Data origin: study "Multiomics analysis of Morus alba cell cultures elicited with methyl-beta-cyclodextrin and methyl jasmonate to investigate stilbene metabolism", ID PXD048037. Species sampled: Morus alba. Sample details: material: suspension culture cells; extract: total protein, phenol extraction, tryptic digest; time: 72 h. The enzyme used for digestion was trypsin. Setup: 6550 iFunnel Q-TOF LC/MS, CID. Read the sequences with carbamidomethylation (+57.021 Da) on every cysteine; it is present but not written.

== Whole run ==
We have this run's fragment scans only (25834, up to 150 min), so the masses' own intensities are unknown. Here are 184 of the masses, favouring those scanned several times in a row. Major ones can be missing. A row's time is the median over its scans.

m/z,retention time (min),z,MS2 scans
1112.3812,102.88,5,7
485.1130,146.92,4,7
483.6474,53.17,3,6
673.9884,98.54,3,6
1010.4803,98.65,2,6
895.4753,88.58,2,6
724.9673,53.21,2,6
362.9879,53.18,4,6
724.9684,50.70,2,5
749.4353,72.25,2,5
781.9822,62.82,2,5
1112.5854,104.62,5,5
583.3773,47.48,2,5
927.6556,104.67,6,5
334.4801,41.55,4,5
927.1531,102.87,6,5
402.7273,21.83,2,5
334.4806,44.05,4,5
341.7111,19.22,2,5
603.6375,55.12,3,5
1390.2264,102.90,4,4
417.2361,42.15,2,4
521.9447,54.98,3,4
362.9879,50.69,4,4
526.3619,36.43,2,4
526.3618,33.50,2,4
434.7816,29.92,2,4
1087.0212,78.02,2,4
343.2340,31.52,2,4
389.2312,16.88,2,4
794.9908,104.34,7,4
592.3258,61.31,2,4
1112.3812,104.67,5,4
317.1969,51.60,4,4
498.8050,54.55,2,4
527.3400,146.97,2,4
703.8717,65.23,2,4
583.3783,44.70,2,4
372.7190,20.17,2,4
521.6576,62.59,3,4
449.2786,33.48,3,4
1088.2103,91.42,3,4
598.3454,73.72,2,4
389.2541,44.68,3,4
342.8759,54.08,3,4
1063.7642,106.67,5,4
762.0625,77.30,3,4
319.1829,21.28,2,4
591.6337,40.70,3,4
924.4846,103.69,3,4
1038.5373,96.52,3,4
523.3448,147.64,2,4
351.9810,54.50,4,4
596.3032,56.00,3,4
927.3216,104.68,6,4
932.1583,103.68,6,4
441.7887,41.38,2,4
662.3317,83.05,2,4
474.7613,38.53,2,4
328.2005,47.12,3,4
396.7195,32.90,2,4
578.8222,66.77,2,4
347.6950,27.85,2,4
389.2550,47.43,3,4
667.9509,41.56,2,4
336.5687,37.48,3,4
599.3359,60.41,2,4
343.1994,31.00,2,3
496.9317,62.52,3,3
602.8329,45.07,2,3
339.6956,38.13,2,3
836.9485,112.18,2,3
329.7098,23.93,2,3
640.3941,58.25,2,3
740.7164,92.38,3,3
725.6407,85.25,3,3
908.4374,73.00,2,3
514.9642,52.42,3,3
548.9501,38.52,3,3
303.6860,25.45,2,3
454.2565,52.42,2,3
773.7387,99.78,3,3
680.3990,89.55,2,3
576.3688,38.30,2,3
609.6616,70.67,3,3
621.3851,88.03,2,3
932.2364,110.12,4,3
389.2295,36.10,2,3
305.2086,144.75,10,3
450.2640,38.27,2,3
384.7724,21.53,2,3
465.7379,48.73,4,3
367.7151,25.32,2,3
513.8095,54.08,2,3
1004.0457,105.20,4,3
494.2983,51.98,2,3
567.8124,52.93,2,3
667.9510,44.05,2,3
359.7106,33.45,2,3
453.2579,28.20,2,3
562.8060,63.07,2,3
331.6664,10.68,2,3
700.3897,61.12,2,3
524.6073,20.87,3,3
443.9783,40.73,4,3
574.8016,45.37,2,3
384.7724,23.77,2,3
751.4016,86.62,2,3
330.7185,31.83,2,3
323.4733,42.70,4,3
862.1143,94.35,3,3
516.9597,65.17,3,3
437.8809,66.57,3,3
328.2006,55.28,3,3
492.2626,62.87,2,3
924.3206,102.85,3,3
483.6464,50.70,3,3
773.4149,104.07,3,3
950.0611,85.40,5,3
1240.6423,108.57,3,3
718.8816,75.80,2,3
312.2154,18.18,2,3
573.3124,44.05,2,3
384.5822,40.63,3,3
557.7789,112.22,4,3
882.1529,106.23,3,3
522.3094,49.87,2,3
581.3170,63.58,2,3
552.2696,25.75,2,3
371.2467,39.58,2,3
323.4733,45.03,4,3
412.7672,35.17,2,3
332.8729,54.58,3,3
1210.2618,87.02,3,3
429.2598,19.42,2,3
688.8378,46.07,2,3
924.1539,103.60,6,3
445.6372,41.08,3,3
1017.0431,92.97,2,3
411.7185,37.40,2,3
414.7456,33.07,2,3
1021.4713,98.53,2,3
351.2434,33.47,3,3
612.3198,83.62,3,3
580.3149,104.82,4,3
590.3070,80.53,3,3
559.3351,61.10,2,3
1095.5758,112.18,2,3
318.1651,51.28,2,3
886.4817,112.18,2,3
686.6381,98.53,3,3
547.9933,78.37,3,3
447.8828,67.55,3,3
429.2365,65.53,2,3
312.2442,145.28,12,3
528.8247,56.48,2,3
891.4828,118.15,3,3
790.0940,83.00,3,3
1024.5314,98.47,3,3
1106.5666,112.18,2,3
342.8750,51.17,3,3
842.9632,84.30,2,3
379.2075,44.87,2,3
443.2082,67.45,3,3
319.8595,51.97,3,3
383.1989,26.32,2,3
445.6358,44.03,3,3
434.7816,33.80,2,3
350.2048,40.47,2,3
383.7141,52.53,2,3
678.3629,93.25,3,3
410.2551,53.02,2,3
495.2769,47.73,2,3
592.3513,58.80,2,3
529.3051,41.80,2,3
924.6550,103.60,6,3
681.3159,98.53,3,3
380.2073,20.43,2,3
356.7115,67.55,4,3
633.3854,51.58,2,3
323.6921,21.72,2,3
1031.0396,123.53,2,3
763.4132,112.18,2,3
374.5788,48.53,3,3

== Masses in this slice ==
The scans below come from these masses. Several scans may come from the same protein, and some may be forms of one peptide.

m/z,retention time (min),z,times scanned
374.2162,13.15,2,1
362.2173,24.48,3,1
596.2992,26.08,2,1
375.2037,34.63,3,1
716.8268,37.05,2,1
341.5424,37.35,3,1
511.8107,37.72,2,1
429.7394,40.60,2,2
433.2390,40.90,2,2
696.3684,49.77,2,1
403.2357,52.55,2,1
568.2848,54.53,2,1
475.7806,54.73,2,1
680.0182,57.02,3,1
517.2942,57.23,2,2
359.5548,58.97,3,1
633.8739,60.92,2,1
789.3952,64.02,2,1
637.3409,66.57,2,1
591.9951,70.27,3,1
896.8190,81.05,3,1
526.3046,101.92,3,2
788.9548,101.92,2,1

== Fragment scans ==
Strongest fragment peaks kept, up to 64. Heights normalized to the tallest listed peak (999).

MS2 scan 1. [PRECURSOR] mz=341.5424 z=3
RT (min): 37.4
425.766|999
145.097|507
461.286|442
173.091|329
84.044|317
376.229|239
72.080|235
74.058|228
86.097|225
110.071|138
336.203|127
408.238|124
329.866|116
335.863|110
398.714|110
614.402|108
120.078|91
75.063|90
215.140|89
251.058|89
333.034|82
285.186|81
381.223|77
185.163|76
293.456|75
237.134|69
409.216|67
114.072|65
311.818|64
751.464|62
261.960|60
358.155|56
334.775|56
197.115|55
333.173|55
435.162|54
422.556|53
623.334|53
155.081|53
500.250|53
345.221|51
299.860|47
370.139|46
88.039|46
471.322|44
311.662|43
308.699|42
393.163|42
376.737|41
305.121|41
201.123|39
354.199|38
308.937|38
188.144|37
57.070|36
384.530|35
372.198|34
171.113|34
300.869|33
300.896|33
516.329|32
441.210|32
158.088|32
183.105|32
What each peak is: 425.766 [y7(2+)]; 145.097 [a2]; 461.286 [y8(2+)]; 173.091 [b2]; 376.229 [y6(2+)]; 72.080 [imm. V]; 86.097 [imm. L/I]; 110.071 [imm. H]; 336.203 [internal VHV]; 335.863 [parent-NH3(3+)]; 614.402 [y5]; 381.223 [a4]; 237.134 [internal VH]; 409.216 [b4]; 751.464 [y6]; 155.081 [b2-H2O]; 171.113 [internal AV]
Best hit: TAVHVNLIR
Match confidence: 0.95

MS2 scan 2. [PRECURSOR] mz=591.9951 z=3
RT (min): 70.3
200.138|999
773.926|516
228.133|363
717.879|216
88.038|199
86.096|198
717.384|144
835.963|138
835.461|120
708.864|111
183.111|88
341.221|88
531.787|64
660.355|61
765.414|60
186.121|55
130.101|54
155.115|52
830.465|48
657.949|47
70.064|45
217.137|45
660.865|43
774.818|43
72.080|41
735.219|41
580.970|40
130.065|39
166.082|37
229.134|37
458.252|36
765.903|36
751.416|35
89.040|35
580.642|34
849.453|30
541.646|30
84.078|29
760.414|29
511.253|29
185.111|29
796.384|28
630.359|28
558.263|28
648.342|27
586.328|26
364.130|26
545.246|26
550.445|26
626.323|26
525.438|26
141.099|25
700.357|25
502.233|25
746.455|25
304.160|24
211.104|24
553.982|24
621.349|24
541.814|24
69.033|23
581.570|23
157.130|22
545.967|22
What each peak is: 200.138 [a2]; 773.926 [y13(2+)]; 228.133 [b2]; 717.879 [y12(2+) 13C]; 86.096 [imm. L/I]; 717.384 [y12(2+)]; 708.864 [y12-NH3(2+)]; 341.221 [b3]; 531.787 [y8(2+)]; 660.355 [y11(2+)]; 765.414 [y13-NH3(2+)]; 830.465 [y14(2+)]; 70.064 [imm. P]; 72.080 [imm. V]; 458.252 [y7(2+)]; 630.359 [y5]; 586.328 [parent-NH3(3+)]; 211.104 [b2-NH3]; 553.982 [y14(3+)]
Best hit: NILNGTVFREPILCK
Match confidence: 0.99

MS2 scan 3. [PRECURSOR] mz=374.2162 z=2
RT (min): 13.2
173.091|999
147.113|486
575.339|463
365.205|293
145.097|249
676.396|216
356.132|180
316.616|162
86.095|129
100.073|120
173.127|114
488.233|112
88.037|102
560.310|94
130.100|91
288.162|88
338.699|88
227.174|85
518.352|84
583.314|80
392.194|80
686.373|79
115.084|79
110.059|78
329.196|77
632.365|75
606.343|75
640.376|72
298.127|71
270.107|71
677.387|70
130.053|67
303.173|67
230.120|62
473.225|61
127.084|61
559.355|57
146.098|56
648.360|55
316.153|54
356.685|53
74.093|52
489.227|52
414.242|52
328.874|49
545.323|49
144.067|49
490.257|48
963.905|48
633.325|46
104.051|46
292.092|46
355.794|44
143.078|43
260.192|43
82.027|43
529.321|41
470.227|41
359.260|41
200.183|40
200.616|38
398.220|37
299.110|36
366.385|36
What each peak is: 173.091 [b2]; 147.113 [y1]; 575.339 [y5]; 365.205 [parent-H2O(2+)]; 145.097 [a2]; 676.396 [y6]; 86.095 [imm. L/I]; 488.233 [b5]; 338.699 [y6(2+)]; 583.314 [b6-H2O]; 270.107 [b3-H2O]; 260.192 [y2]; 470.227 [b5-H2O]; 359.260 [y3]
Best hit: ATDTVIK
Match confidence: 0.90

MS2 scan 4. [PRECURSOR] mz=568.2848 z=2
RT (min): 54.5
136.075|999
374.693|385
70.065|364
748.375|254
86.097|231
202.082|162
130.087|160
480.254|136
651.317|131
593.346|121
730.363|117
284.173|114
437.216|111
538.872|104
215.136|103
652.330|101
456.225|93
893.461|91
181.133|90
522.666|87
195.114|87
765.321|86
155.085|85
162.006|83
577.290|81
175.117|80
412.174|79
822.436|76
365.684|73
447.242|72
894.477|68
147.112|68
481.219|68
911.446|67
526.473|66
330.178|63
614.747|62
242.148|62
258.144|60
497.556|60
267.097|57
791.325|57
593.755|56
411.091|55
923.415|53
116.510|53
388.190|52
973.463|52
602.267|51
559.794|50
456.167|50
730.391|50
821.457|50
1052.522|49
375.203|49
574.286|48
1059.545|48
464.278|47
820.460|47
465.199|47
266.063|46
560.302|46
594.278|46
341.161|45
What each peak is: nothing assigned
Best hit: none found

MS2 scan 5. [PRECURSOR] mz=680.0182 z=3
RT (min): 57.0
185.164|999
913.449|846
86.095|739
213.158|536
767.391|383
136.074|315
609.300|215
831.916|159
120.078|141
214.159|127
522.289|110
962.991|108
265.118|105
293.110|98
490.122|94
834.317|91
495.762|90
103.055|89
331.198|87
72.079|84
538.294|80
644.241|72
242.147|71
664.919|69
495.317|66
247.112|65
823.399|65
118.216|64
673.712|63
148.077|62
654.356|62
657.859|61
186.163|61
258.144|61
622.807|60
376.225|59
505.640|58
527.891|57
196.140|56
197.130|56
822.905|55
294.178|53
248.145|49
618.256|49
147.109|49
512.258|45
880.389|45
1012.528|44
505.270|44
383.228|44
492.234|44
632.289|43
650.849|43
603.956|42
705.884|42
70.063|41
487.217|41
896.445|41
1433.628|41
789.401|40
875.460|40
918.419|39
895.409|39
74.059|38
What each peak is: 185.164 [a2]; 913.449 [y15(2+)]; 86.095 [imm. L/I]; 213.158 [b2]; 767.391 [y13(2+)]; 136.074 [imm. Y]; 609.300 [y15(3+)]; 831.916 [y14(2+)]; 120.078 [imm. F]; 522.289 [y4]; 962.991 [y16(2+)]; 72.079 [imm. V]; 823.399 [b14(2+)]; 654.356 [y11(2+)]; 258.144 [internal EK]; 376.225 [b3]; 197.130 [y3(2+)]; 822.905 [y14-H2O(2+)]; 294.178 [y2]; 505.270 [b4]; 70.063 [imm. P]
Best hit: LVYEPEQGEKTEIEVFK
Match confidence: 0.99

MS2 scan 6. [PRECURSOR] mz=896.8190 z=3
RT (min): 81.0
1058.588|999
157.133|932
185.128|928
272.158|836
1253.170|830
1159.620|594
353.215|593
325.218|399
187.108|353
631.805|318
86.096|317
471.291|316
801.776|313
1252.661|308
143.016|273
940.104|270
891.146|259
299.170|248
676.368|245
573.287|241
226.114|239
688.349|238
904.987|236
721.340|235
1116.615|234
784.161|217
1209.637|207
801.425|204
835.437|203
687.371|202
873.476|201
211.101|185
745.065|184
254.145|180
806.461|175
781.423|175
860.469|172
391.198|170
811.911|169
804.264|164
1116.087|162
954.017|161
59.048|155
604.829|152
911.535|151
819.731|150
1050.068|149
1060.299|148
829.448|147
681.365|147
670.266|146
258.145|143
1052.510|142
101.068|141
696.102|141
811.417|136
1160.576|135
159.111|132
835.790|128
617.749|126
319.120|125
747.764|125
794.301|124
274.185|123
What each peak is: 1058.588 [y18(2+)]; 157.133 [a2]; 185.128 [b2]; 272.158 [b3]; 1253.170 [y22(2+) 13C]; 1159.620 [y20(2+)]; 353.215 [b4-H2O]; 187.108 [internal SV]; 86.096 [imm. L/I]; 471.291 [y4]; 1252.661 [y22(2+)]; 891.146 [parent-NH3(3+)]; 573.287 [b6]; 801.425 [b15-NH3(2+)]; 835.437 [y22(3+)]; 860.469 [y14(2+)]; 1116.087 [y19(2+)]; 1050.068 [y18-NH3(2+)]; 159.111 [internal SV-CO]
Best hit: AISVSDPIVSVNWLHENLKDPNLK
Match confidence: 0.90

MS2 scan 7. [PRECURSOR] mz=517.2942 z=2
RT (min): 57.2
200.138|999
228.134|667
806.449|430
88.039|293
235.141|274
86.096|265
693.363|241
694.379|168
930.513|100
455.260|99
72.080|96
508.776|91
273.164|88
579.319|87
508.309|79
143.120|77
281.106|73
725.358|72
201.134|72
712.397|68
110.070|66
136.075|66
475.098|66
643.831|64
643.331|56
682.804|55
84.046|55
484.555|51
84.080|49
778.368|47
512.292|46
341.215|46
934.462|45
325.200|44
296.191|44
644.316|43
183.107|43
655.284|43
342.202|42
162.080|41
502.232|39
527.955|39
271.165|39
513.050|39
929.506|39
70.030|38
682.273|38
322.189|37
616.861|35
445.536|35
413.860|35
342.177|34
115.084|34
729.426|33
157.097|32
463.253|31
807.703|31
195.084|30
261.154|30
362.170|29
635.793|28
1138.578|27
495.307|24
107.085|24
What each peak is: 200.138 [a2]; 228.134 [b2]; 806.449 [y7]; 86.096 [imm. L/I]; 693.363 [y6]; 694.379 [b7-H2O]; 455.260 [b4]; 72.080 [imm. V]; 508.776 [parent-NH3(2+)]; 579.319 [y5]; 712.397 [b7]; 512.292 [b5]; 341.215 [b3]; 322.189 [y2]
Best hit: NILNGTVFR
Match confidence: 0.98

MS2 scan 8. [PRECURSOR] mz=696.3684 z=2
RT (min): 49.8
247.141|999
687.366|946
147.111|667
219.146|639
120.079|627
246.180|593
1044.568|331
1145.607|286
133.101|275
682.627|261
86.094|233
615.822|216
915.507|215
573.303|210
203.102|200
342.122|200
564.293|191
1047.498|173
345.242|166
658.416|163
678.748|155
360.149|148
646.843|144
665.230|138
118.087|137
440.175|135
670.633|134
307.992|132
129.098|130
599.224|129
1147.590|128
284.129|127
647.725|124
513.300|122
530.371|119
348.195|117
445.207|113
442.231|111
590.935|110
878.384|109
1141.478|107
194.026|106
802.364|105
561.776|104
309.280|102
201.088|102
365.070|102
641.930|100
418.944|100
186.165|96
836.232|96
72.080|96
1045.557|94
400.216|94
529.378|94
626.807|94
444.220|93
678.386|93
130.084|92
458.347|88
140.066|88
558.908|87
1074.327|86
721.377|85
What each peak is: 247.141 [b2]; 687.366 [parent-H2O(2+)]; 147.111 [y1]; 219.146 [a2]; 120.079 [imm. F]; 246.180 [y2]; 1044.568 [y9]; 1145.607 [y10]; 86.094 [imm. L/I]; 915.507 [y8]; 573.303 [y10(2+)]; 564.293 [y10-H2O(2+)]; 1047.498 [b9]; 658.416 [y6]; 646.843 [y11(2+)]; 348.195 [b3]; 442.231 [internal QEAL]; 201.088 [internal EA]; 72.080 [imm. V]; 529.378 [y5]; 130.084 [y1-NH3]
Best hit: VFTEEQEALVVK
Match confidence: 0.90

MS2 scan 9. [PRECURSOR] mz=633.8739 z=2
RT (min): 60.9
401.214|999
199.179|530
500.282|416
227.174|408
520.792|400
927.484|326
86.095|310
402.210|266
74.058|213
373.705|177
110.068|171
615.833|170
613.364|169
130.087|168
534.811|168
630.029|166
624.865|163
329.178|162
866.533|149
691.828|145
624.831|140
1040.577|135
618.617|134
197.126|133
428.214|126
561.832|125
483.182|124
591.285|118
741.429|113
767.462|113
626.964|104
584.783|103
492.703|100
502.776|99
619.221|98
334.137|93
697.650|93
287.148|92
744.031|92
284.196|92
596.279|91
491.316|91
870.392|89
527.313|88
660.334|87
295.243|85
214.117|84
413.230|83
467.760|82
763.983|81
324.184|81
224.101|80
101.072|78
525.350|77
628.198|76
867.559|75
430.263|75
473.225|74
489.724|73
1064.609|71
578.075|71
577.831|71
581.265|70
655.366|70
What each peak is: 401.214 [y3]; 199.179 [a2]; 500.282 [y4]; 227.174 [b2]; 520.792 [y9(2+)]; 927.484 [y8]; 86.095 [imm. L/I]; 613.364 [y5]; 624.865 [parent-H2O(2+)]; 866.533 [b8]; 1040.577 [y9]; 428.214 [internal IGEQ]; 741.429 [y6]; 767.462 [b7]; 284.196 [internal LIG]; 101.072 [imm. Q]
Best hit: LLIGEQIVPER
Match confidence: 0.99

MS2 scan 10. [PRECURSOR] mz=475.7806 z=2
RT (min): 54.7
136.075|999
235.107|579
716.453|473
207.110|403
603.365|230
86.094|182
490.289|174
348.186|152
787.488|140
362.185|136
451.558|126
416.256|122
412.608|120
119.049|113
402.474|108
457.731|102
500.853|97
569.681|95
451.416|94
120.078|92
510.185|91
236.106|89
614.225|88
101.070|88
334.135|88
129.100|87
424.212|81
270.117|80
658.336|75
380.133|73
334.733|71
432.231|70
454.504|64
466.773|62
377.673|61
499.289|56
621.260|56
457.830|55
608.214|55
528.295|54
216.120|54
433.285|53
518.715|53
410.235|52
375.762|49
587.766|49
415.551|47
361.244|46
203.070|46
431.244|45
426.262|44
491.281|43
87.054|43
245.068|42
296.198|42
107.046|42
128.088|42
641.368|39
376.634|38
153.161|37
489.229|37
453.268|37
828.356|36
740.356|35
What each peak is: 136.075 [imm. Y]; 235.107 [b2]; 716.453 [y6]; 207.110 [a2]; 603.365 [y5]; 86.094 [imm. L/I]; 490.289 [y4]; 348.186 [b3]; 787.488 [y7]; 466.773 [parent-H2O(2+)]; 361.244 [y3]
Best hit: YALLETIK
Match confidence: 0.99

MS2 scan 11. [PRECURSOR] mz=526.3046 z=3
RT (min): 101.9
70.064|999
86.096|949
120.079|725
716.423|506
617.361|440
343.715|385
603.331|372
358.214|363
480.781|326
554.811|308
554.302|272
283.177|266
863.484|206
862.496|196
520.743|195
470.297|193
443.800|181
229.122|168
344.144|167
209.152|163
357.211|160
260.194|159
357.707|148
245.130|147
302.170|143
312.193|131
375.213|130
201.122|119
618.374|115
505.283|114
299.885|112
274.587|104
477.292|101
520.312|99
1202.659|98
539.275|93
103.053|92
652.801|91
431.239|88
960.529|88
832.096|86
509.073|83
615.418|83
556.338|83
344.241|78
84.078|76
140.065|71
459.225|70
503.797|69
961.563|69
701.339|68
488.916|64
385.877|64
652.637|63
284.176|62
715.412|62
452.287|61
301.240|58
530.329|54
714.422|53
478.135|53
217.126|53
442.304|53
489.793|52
What each peak is: 70.064 [imm. P]; 86.096 [imm. L/I]; 120.079 [imm. F]; 716.423 [y6]; 617.361 [b5]; 603.331 [y5]; 480.781 [y8(2+)]; 554.302 [y9(2+)]; 863.484 [y7]; 470.297 [b4]; 344.144 [internal DLD]; 357.211 [b3]; 260.194 [y2]; 357.707 [b6(2+)]; 302.170 [y5(2+)]; 1202.659 [b10]; 431.239 [b7(2+)]; 960.529 [y8]; 452.287 [b4-H2O]; 714.422 [b6]
Best hit: DKLIFPFLDLDIK
Match confidence: 0.99

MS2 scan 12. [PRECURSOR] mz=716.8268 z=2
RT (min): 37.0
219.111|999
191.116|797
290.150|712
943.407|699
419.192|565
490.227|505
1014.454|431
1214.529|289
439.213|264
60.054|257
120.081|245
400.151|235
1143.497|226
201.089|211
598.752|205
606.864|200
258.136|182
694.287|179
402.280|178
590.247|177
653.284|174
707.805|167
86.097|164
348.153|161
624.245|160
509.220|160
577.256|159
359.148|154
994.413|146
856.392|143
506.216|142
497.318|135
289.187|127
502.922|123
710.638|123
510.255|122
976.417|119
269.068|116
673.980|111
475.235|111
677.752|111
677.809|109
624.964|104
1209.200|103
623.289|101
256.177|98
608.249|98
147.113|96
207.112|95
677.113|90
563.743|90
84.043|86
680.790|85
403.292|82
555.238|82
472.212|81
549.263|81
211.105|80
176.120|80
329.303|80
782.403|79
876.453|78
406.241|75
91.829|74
What each peak is: nothing assigned
Best hit: no peptide assigned

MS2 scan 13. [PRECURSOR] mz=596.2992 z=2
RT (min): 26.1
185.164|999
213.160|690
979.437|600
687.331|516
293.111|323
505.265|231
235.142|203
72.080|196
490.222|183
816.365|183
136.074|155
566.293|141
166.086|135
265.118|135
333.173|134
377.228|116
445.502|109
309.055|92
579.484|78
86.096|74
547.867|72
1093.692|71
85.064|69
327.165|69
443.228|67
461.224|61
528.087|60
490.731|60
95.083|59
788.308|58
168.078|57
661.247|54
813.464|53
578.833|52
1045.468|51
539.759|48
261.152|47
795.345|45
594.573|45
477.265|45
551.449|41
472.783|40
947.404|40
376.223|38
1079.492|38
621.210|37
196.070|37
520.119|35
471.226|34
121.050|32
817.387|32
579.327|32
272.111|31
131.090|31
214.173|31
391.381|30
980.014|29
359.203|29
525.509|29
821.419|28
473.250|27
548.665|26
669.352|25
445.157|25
Against scan 5, this peptide measures about 846.45 Da lighter. The peaks in common include scan 5's b2, b3 and b4. Moved by the same mass, divided by the ion's charge: scan 5's y15(2+) to 490.222 (y8(2+) here), y16(2+) to 539.759 (y9(2+) here).
What each peak is: 185.164 [a2]; 213.160 [b2]; 979.437 [y8]; 687.331 [y6]; 293.111 [internal YE]; 505.265 [b4]; 72.080 [imm. V]; 490.222 [y8(2+)]; 816.365 [y7]; 136.074 [imm. Y]; 265.118 [internal YE-CO]; 333.173 [y3]; 86.096 [imm. L/I]; 443.228 [y4-H2O]; 539.759 [y9(2+)]; 376.223 [b3]
Best hit: LVYEPEQGEK
Match confidence: 0.99

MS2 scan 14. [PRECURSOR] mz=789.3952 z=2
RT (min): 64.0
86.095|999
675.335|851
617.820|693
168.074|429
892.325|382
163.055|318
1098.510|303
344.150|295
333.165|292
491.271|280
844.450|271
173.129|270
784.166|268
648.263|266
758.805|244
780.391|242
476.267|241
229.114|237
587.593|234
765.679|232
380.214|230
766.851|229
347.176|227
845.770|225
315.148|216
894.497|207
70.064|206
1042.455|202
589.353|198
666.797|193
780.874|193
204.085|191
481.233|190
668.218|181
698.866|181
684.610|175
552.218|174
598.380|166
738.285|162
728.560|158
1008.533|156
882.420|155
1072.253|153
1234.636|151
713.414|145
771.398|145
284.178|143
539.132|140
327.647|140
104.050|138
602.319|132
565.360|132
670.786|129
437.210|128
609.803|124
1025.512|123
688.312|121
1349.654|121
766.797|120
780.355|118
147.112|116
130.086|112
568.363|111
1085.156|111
What each peak is: 86.095 [imm. L/I]; 675.335 [y12(2+)]; 617.820 [y11(2+)]; 344.150 [b3]; 780.391 [parent-H2O(2+)]; 476.267 [y4]; 229.114 [b2]; 894.497 [y8]; 70.064 [imm. P]; 589.353 [y5]; 780.874 [parent-NH3(2+)]; 738.285 [b7-NH3]; 1008.533 [y9]; 1234.636 [y11]; 1349.654 [y12]; 147.112 [y1]; 130.086 [y1-NH3]
Best hit: LDDPENASFLESIK
Match confidence: 0.90

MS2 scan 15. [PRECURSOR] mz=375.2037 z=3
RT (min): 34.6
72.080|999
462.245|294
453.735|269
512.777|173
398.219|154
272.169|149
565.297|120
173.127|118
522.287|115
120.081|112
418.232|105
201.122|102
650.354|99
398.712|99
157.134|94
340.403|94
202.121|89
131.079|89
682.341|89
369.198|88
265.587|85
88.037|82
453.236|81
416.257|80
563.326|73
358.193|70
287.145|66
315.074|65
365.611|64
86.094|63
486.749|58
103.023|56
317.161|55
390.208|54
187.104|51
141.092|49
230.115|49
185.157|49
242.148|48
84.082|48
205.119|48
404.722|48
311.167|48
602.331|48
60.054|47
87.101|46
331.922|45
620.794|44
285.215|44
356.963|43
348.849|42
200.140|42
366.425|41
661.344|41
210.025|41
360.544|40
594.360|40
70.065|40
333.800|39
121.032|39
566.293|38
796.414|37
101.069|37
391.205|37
What each peak is: 72.080 [imm. V]; 462.245 [y7(2+)]; 453.735 [y7-NH3(2+)]; 512.777 [y8(2+)]; 398.219 [y6(2+)]; 272.169 [y2]; 173.127 [a2]; 201.122 [b2]; 682.341 [y5]; 369.198 [parent-H2O(3+)]; 453.236 [y7-H2O(2+)]; 86.094 [imm. L/I]; 230.115 [internal TQ]; 242.148 [internal QL]; 205.119 [y3(2+)]; 311.167 [b3-H2O]; 70.065 [imm. P]; 101.069 [imm. Q]
Best hit: VTQLSWHPR
Match confidence: 0.99

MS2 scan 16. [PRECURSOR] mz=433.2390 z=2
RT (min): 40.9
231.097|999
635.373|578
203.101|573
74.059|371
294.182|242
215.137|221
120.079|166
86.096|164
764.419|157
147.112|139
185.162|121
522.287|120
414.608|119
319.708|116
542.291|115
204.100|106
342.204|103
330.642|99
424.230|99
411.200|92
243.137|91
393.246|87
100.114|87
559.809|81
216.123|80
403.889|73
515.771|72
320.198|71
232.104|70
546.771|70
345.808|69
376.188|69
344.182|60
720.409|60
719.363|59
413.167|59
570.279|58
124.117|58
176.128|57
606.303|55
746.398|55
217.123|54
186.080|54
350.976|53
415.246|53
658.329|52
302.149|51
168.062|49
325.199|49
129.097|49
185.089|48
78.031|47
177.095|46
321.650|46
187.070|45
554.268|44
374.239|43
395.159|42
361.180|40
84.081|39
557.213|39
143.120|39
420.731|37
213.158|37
What each peak is: 231.097 [b2]; 635.373 [y5]; 203.101 [a2]; 74.059 [a1]; 294.182 [y2]; 120.079 [imm. F]; 86.096 [imm. L/I]; 764.419 [y6]; 147.112 [y1]; 522.287 [y4]; 342.204 [internal IEV]; 424.230 [parent-H2O(2+)]; 393.246 [y3]; 376.188 [internal EVF]; 344.182 [b3]; 719.363 [b6]; 746.398 [y6-H2O]; 84.081 [imm. K-NH3]
Best hit: TEIEVFK
Match confidence: 0.99

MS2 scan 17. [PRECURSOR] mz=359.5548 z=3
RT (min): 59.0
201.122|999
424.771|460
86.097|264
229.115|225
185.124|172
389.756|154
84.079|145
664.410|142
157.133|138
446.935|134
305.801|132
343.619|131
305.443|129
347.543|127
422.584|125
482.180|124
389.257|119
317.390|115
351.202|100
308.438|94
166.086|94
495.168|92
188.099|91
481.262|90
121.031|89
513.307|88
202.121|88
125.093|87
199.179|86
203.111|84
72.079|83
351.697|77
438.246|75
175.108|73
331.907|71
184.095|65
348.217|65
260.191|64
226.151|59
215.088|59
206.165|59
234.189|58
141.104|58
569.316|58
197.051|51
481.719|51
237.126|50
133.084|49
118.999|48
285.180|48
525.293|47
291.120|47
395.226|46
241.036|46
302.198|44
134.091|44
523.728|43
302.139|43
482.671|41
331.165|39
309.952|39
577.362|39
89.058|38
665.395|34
What each peak is: 201.122 [a2]; 424.771 [y8(2+)]; 86.097 [imm. L/I]; 229.115 [b2]; 84.079 [imm. K-NH3]; 664.410 [y6]; 389.257 [y7(2+)]; 438.246 [y4]; 395.226 [b4-H2O]
Best hit: DLALLIHGPK
Match confidence: 0.90

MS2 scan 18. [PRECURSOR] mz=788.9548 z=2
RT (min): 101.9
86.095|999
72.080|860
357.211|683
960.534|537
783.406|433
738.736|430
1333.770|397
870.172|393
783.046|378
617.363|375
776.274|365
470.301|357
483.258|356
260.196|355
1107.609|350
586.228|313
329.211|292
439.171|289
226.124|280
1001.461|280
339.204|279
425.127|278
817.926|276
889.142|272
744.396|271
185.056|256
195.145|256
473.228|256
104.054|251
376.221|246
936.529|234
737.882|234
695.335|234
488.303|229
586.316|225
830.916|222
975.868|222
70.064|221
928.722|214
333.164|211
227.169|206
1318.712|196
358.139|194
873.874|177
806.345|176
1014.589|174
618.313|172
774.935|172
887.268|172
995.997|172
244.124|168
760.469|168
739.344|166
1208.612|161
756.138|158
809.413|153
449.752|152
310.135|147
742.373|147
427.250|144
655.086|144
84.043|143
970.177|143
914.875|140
Same neutral mass as scan 11, in a different charge state and at about the same time. Recurring here: that scan's b3, b4, b5, y2 and y8.
What each peak is: 86.095 [imm. L/I]; 357.211 [b3]; 960.534 [y8]; 1333.770 [y11]; 617.363 [b5]; 470.301 [b4]; 260.196 [y2]; 1107.609 [y9]; 339.204 [b3-H2O]; 488.303 [y4]; 586.316 [internal PFLDL]; 70.064 [imm. P]; 244.124 [b2]
Best hit: DKLIFPFLDLDIK
Match confidence: 0.99

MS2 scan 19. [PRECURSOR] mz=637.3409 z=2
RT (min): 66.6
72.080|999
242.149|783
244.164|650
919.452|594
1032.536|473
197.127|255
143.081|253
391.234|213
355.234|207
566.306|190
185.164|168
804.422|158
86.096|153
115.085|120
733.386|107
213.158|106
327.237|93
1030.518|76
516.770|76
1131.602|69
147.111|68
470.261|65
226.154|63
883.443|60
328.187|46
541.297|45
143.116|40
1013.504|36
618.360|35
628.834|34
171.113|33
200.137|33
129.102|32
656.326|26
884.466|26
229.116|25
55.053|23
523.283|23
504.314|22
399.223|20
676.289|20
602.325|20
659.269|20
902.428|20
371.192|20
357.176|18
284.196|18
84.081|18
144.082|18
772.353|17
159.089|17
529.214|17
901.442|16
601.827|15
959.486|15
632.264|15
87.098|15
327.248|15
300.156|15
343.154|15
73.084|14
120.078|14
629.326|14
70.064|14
What each peak is: 242.149 [b2]; 244.164 [y2]; 86.096 [imm. L/I]; 1030.518 [y9]; 147.111 [y1]; 470.261 [y4]; 226.154 [y2-H2O]; 1013.504 [y9-NH3]; 129.102 [y1-H2O]; 371.192 [b3]; 84.081 [imm. K-NH3]; 87.098 [imm. L/I 13C]; 120.078 [imm. F]; 70.064 [imm. P]
Best hit: LQEGFNLPEPK isolated at M+2
Match confidence: 0.98

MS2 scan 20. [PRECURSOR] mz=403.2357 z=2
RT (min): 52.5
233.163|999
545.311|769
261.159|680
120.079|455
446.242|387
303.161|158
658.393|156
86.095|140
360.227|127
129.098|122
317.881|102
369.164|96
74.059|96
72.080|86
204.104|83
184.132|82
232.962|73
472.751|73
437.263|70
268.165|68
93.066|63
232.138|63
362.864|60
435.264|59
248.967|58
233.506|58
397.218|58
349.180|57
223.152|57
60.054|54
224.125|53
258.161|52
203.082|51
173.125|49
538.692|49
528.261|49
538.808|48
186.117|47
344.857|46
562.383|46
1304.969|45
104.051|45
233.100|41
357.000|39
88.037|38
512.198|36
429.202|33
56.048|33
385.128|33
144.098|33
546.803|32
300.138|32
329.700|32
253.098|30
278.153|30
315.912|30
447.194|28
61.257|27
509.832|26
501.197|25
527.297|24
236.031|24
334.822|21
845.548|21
What each peak is: 233.163 [a2]; 545.311 [b5]; 261.159 [b2]; 120.079 [imm. F]; 446.242 [b4]; 86.095 [imm. L/I]; 360.227 [y3]; 72.080 [imm. V]; 527.297 [b5-H2O]
Best hit: LFNAVNK
Match confidence: 0.35

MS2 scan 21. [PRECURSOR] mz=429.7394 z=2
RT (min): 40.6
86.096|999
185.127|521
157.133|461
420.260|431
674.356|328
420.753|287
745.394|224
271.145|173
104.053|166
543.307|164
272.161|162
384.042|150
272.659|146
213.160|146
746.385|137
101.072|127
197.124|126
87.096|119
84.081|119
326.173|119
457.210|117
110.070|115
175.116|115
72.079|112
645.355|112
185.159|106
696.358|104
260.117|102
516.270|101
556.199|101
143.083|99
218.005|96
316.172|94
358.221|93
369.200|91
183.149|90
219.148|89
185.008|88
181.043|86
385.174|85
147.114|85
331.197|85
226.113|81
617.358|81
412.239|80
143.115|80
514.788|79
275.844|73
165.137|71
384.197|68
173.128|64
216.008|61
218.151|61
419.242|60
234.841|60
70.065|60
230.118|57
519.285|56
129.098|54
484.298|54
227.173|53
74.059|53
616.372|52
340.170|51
What each peak is: 86.096 [imm. L/I]; 185.127 [b2]; 157.133 [a2]; 674.356 [y6]; 745.394 [y7]; 104.053 [imm. M]; 543.307 [y5]; 272.161 [y5(2+)]; 84.081 [imm. K-NH3]; 326.173 [internal PID]; 457.210 [internal MPID]; 316.172 [b3]; 147.114 [y1]; 218.151 [y2]; 70.065 [imm. P]
Best hit: IAMPIDAK
Match confidence: 0.90

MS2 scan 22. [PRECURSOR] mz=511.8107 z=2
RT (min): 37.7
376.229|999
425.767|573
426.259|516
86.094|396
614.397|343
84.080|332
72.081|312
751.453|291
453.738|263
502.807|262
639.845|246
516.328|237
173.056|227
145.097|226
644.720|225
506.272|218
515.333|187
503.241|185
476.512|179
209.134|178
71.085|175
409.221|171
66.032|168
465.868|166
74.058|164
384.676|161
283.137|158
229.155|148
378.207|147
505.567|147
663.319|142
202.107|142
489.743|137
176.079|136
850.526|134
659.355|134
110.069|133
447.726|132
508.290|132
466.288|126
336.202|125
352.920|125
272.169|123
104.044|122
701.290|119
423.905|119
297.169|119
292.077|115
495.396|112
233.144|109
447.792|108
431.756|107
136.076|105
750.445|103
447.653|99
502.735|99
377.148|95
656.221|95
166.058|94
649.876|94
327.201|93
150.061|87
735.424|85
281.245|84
The same neutral mass as scan 1, at another charge and at about the same time. Recurring here: scan 1's b4, y5, y6, y6(2+) and y7(2+).
What each peak is: 376.229 [y6(2+)]; 425.767 [y7(2+)]; 86.094 [imm. L/I]; 614.397 [y5]; 72.081 [imm. V]; 751.453 [y6]; 502.807 [parent-H2O(2+)]; 145.097 [a2]; 515.333 [y4]; 409.221 [b4]; 850.526 [y7]; 110.069 [imm. H]; 508.290 [b5]; 336.202 [internal VHV]; 327.201 [internal VNL]; 735.424 [b7]
Best hit: TAVHVNLIR
Match confidence: 0.98

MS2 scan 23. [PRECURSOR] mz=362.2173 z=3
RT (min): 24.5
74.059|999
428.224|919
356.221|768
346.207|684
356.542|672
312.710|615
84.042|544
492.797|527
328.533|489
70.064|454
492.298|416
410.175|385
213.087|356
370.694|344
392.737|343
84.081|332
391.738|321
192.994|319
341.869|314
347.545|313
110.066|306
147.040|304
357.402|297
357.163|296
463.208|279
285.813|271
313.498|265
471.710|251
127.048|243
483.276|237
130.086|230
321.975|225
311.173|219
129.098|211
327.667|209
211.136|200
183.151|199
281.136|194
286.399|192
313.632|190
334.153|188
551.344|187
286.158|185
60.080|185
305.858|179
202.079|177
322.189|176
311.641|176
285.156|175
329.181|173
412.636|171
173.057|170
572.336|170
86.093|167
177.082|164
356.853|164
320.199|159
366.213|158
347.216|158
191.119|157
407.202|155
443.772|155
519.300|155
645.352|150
What each peak is: 74.059 [y1(2+)]; 346.207 [y4]; 356.542 [parent-NH3(3+)]; 328.533 [y10(3+)]; 70.064 [imm. P]; 492.298 [y10(2+)]; 84.081 [imm. K-NH3]; 130.086 [y1-NH3]; 329.181 [y4-NH3]; 86.093 [imm. L/I]; 443.772 [y9(2+)]; 645.352 [y7]
Best hit: TPIKDAIAAGK
Match confidence: 0.98

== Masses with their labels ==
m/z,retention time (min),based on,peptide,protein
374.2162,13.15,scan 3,ATDTVIK,Isocitrate dehydrogenase [NADP] (W9REQ0)
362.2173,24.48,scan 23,TPIKDAIAAGK,ribose-5-phosphate isomerase (W9RQW9)
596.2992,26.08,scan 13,LVYEPEQGEK,Isocitrate dehydrogenase [NADP] (W9REQ0)
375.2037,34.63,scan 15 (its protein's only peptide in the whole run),VTQLSWHPR,procollagen-proline 4-dioxygenase (W9RBH2) (rests on one peptide)
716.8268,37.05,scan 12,unknown,-
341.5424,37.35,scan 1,TAVHVNLIR,UBA and UBX domain-containing protein (W9RY20)
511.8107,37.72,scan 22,TAVHVNLIR,UBA and UBX domain-containing protein (W9RY20)
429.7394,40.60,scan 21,IAMPIDAK,T-complex protein 1 subunit gamma (W9RFH2)
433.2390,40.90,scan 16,TEIEVFK,Isocitrate dehydrogenase [NADP] (W9REQ0)
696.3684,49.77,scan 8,VFTEEQEALVVK,Non-symbiotic hemoglobin (W9RPJ5)
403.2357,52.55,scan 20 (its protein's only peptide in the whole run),LFNAVNK (only a guess),"RRP15-like protein (W9S4P7), if the peptide is right (rests on one peptide)"
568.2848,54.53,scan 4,unknown,-
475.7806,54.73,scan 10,YALLETIK,Non-symbiotic hemoglobin (W9RPJ5)
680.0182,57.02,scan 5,LVYEPEQGEKTEIEVFK,Isocitrate dehydrogenase [NADP] (W9REQ0)
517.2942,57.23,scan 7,NILNGTVFR,Isocitrate dehydrogenase [NADP] (W9REQ0)
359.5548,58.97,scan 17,DLALLIHGPK,a variant or close relative of Isocitrate dehydrogenase [NADP] (W9REQ0)
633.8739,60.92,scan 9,LLIGEQIVPER,Proteasome assembly chaperone 1 (W9RAT3)
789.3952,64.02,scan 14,LDDPENASFLESIK,UBA and UBX domain-containing protein (W9RY20)
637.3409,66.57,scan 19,LQEGFNLPEPK isolated at M+2,a variant or close relative of 11S seed storage protein (W9SME0)
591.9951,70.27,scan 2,NILNGTVFREPILCK,Isocitrate dehydrogenase [NADP] (W9REQ0)
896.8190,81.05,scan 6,AISVSDPIVSVNWLHENLKDPNLK,Sulfurtransferase (W9R534)
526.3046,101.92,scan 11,DKLIFPFLDLDIK,Isocitrate dehydrogenase [NADP] (W9REQ0)
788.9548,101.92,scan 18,DKLIFPFLDLDIK,Isocitrate dehydrogenase [NADP] (W9REQ0)

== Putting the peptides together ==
- Scans 1, 14 and 22: 2 peptides of UBA and UBX domain-containing protein (L484_014152, W9RY20, Morus notabilis). These scans cover residues 131-144 and 161-169 of its 297 residues.
- Scans 2, 3, 5, 7, 11, 13, 16, 17 and 18: 8 peptides of Isocitrate dehydrogenase [NADP] (L484_007809, W9REQ0, Morus notabilis) or of its close relatives.
- Scans 8 and 10: 2 peptides of Non-symbiotic hemoglobin (L484_026969, W9RPJ5, Morus notabilis). These scans cover residues 9-20 and 121-128 of its 162 residues.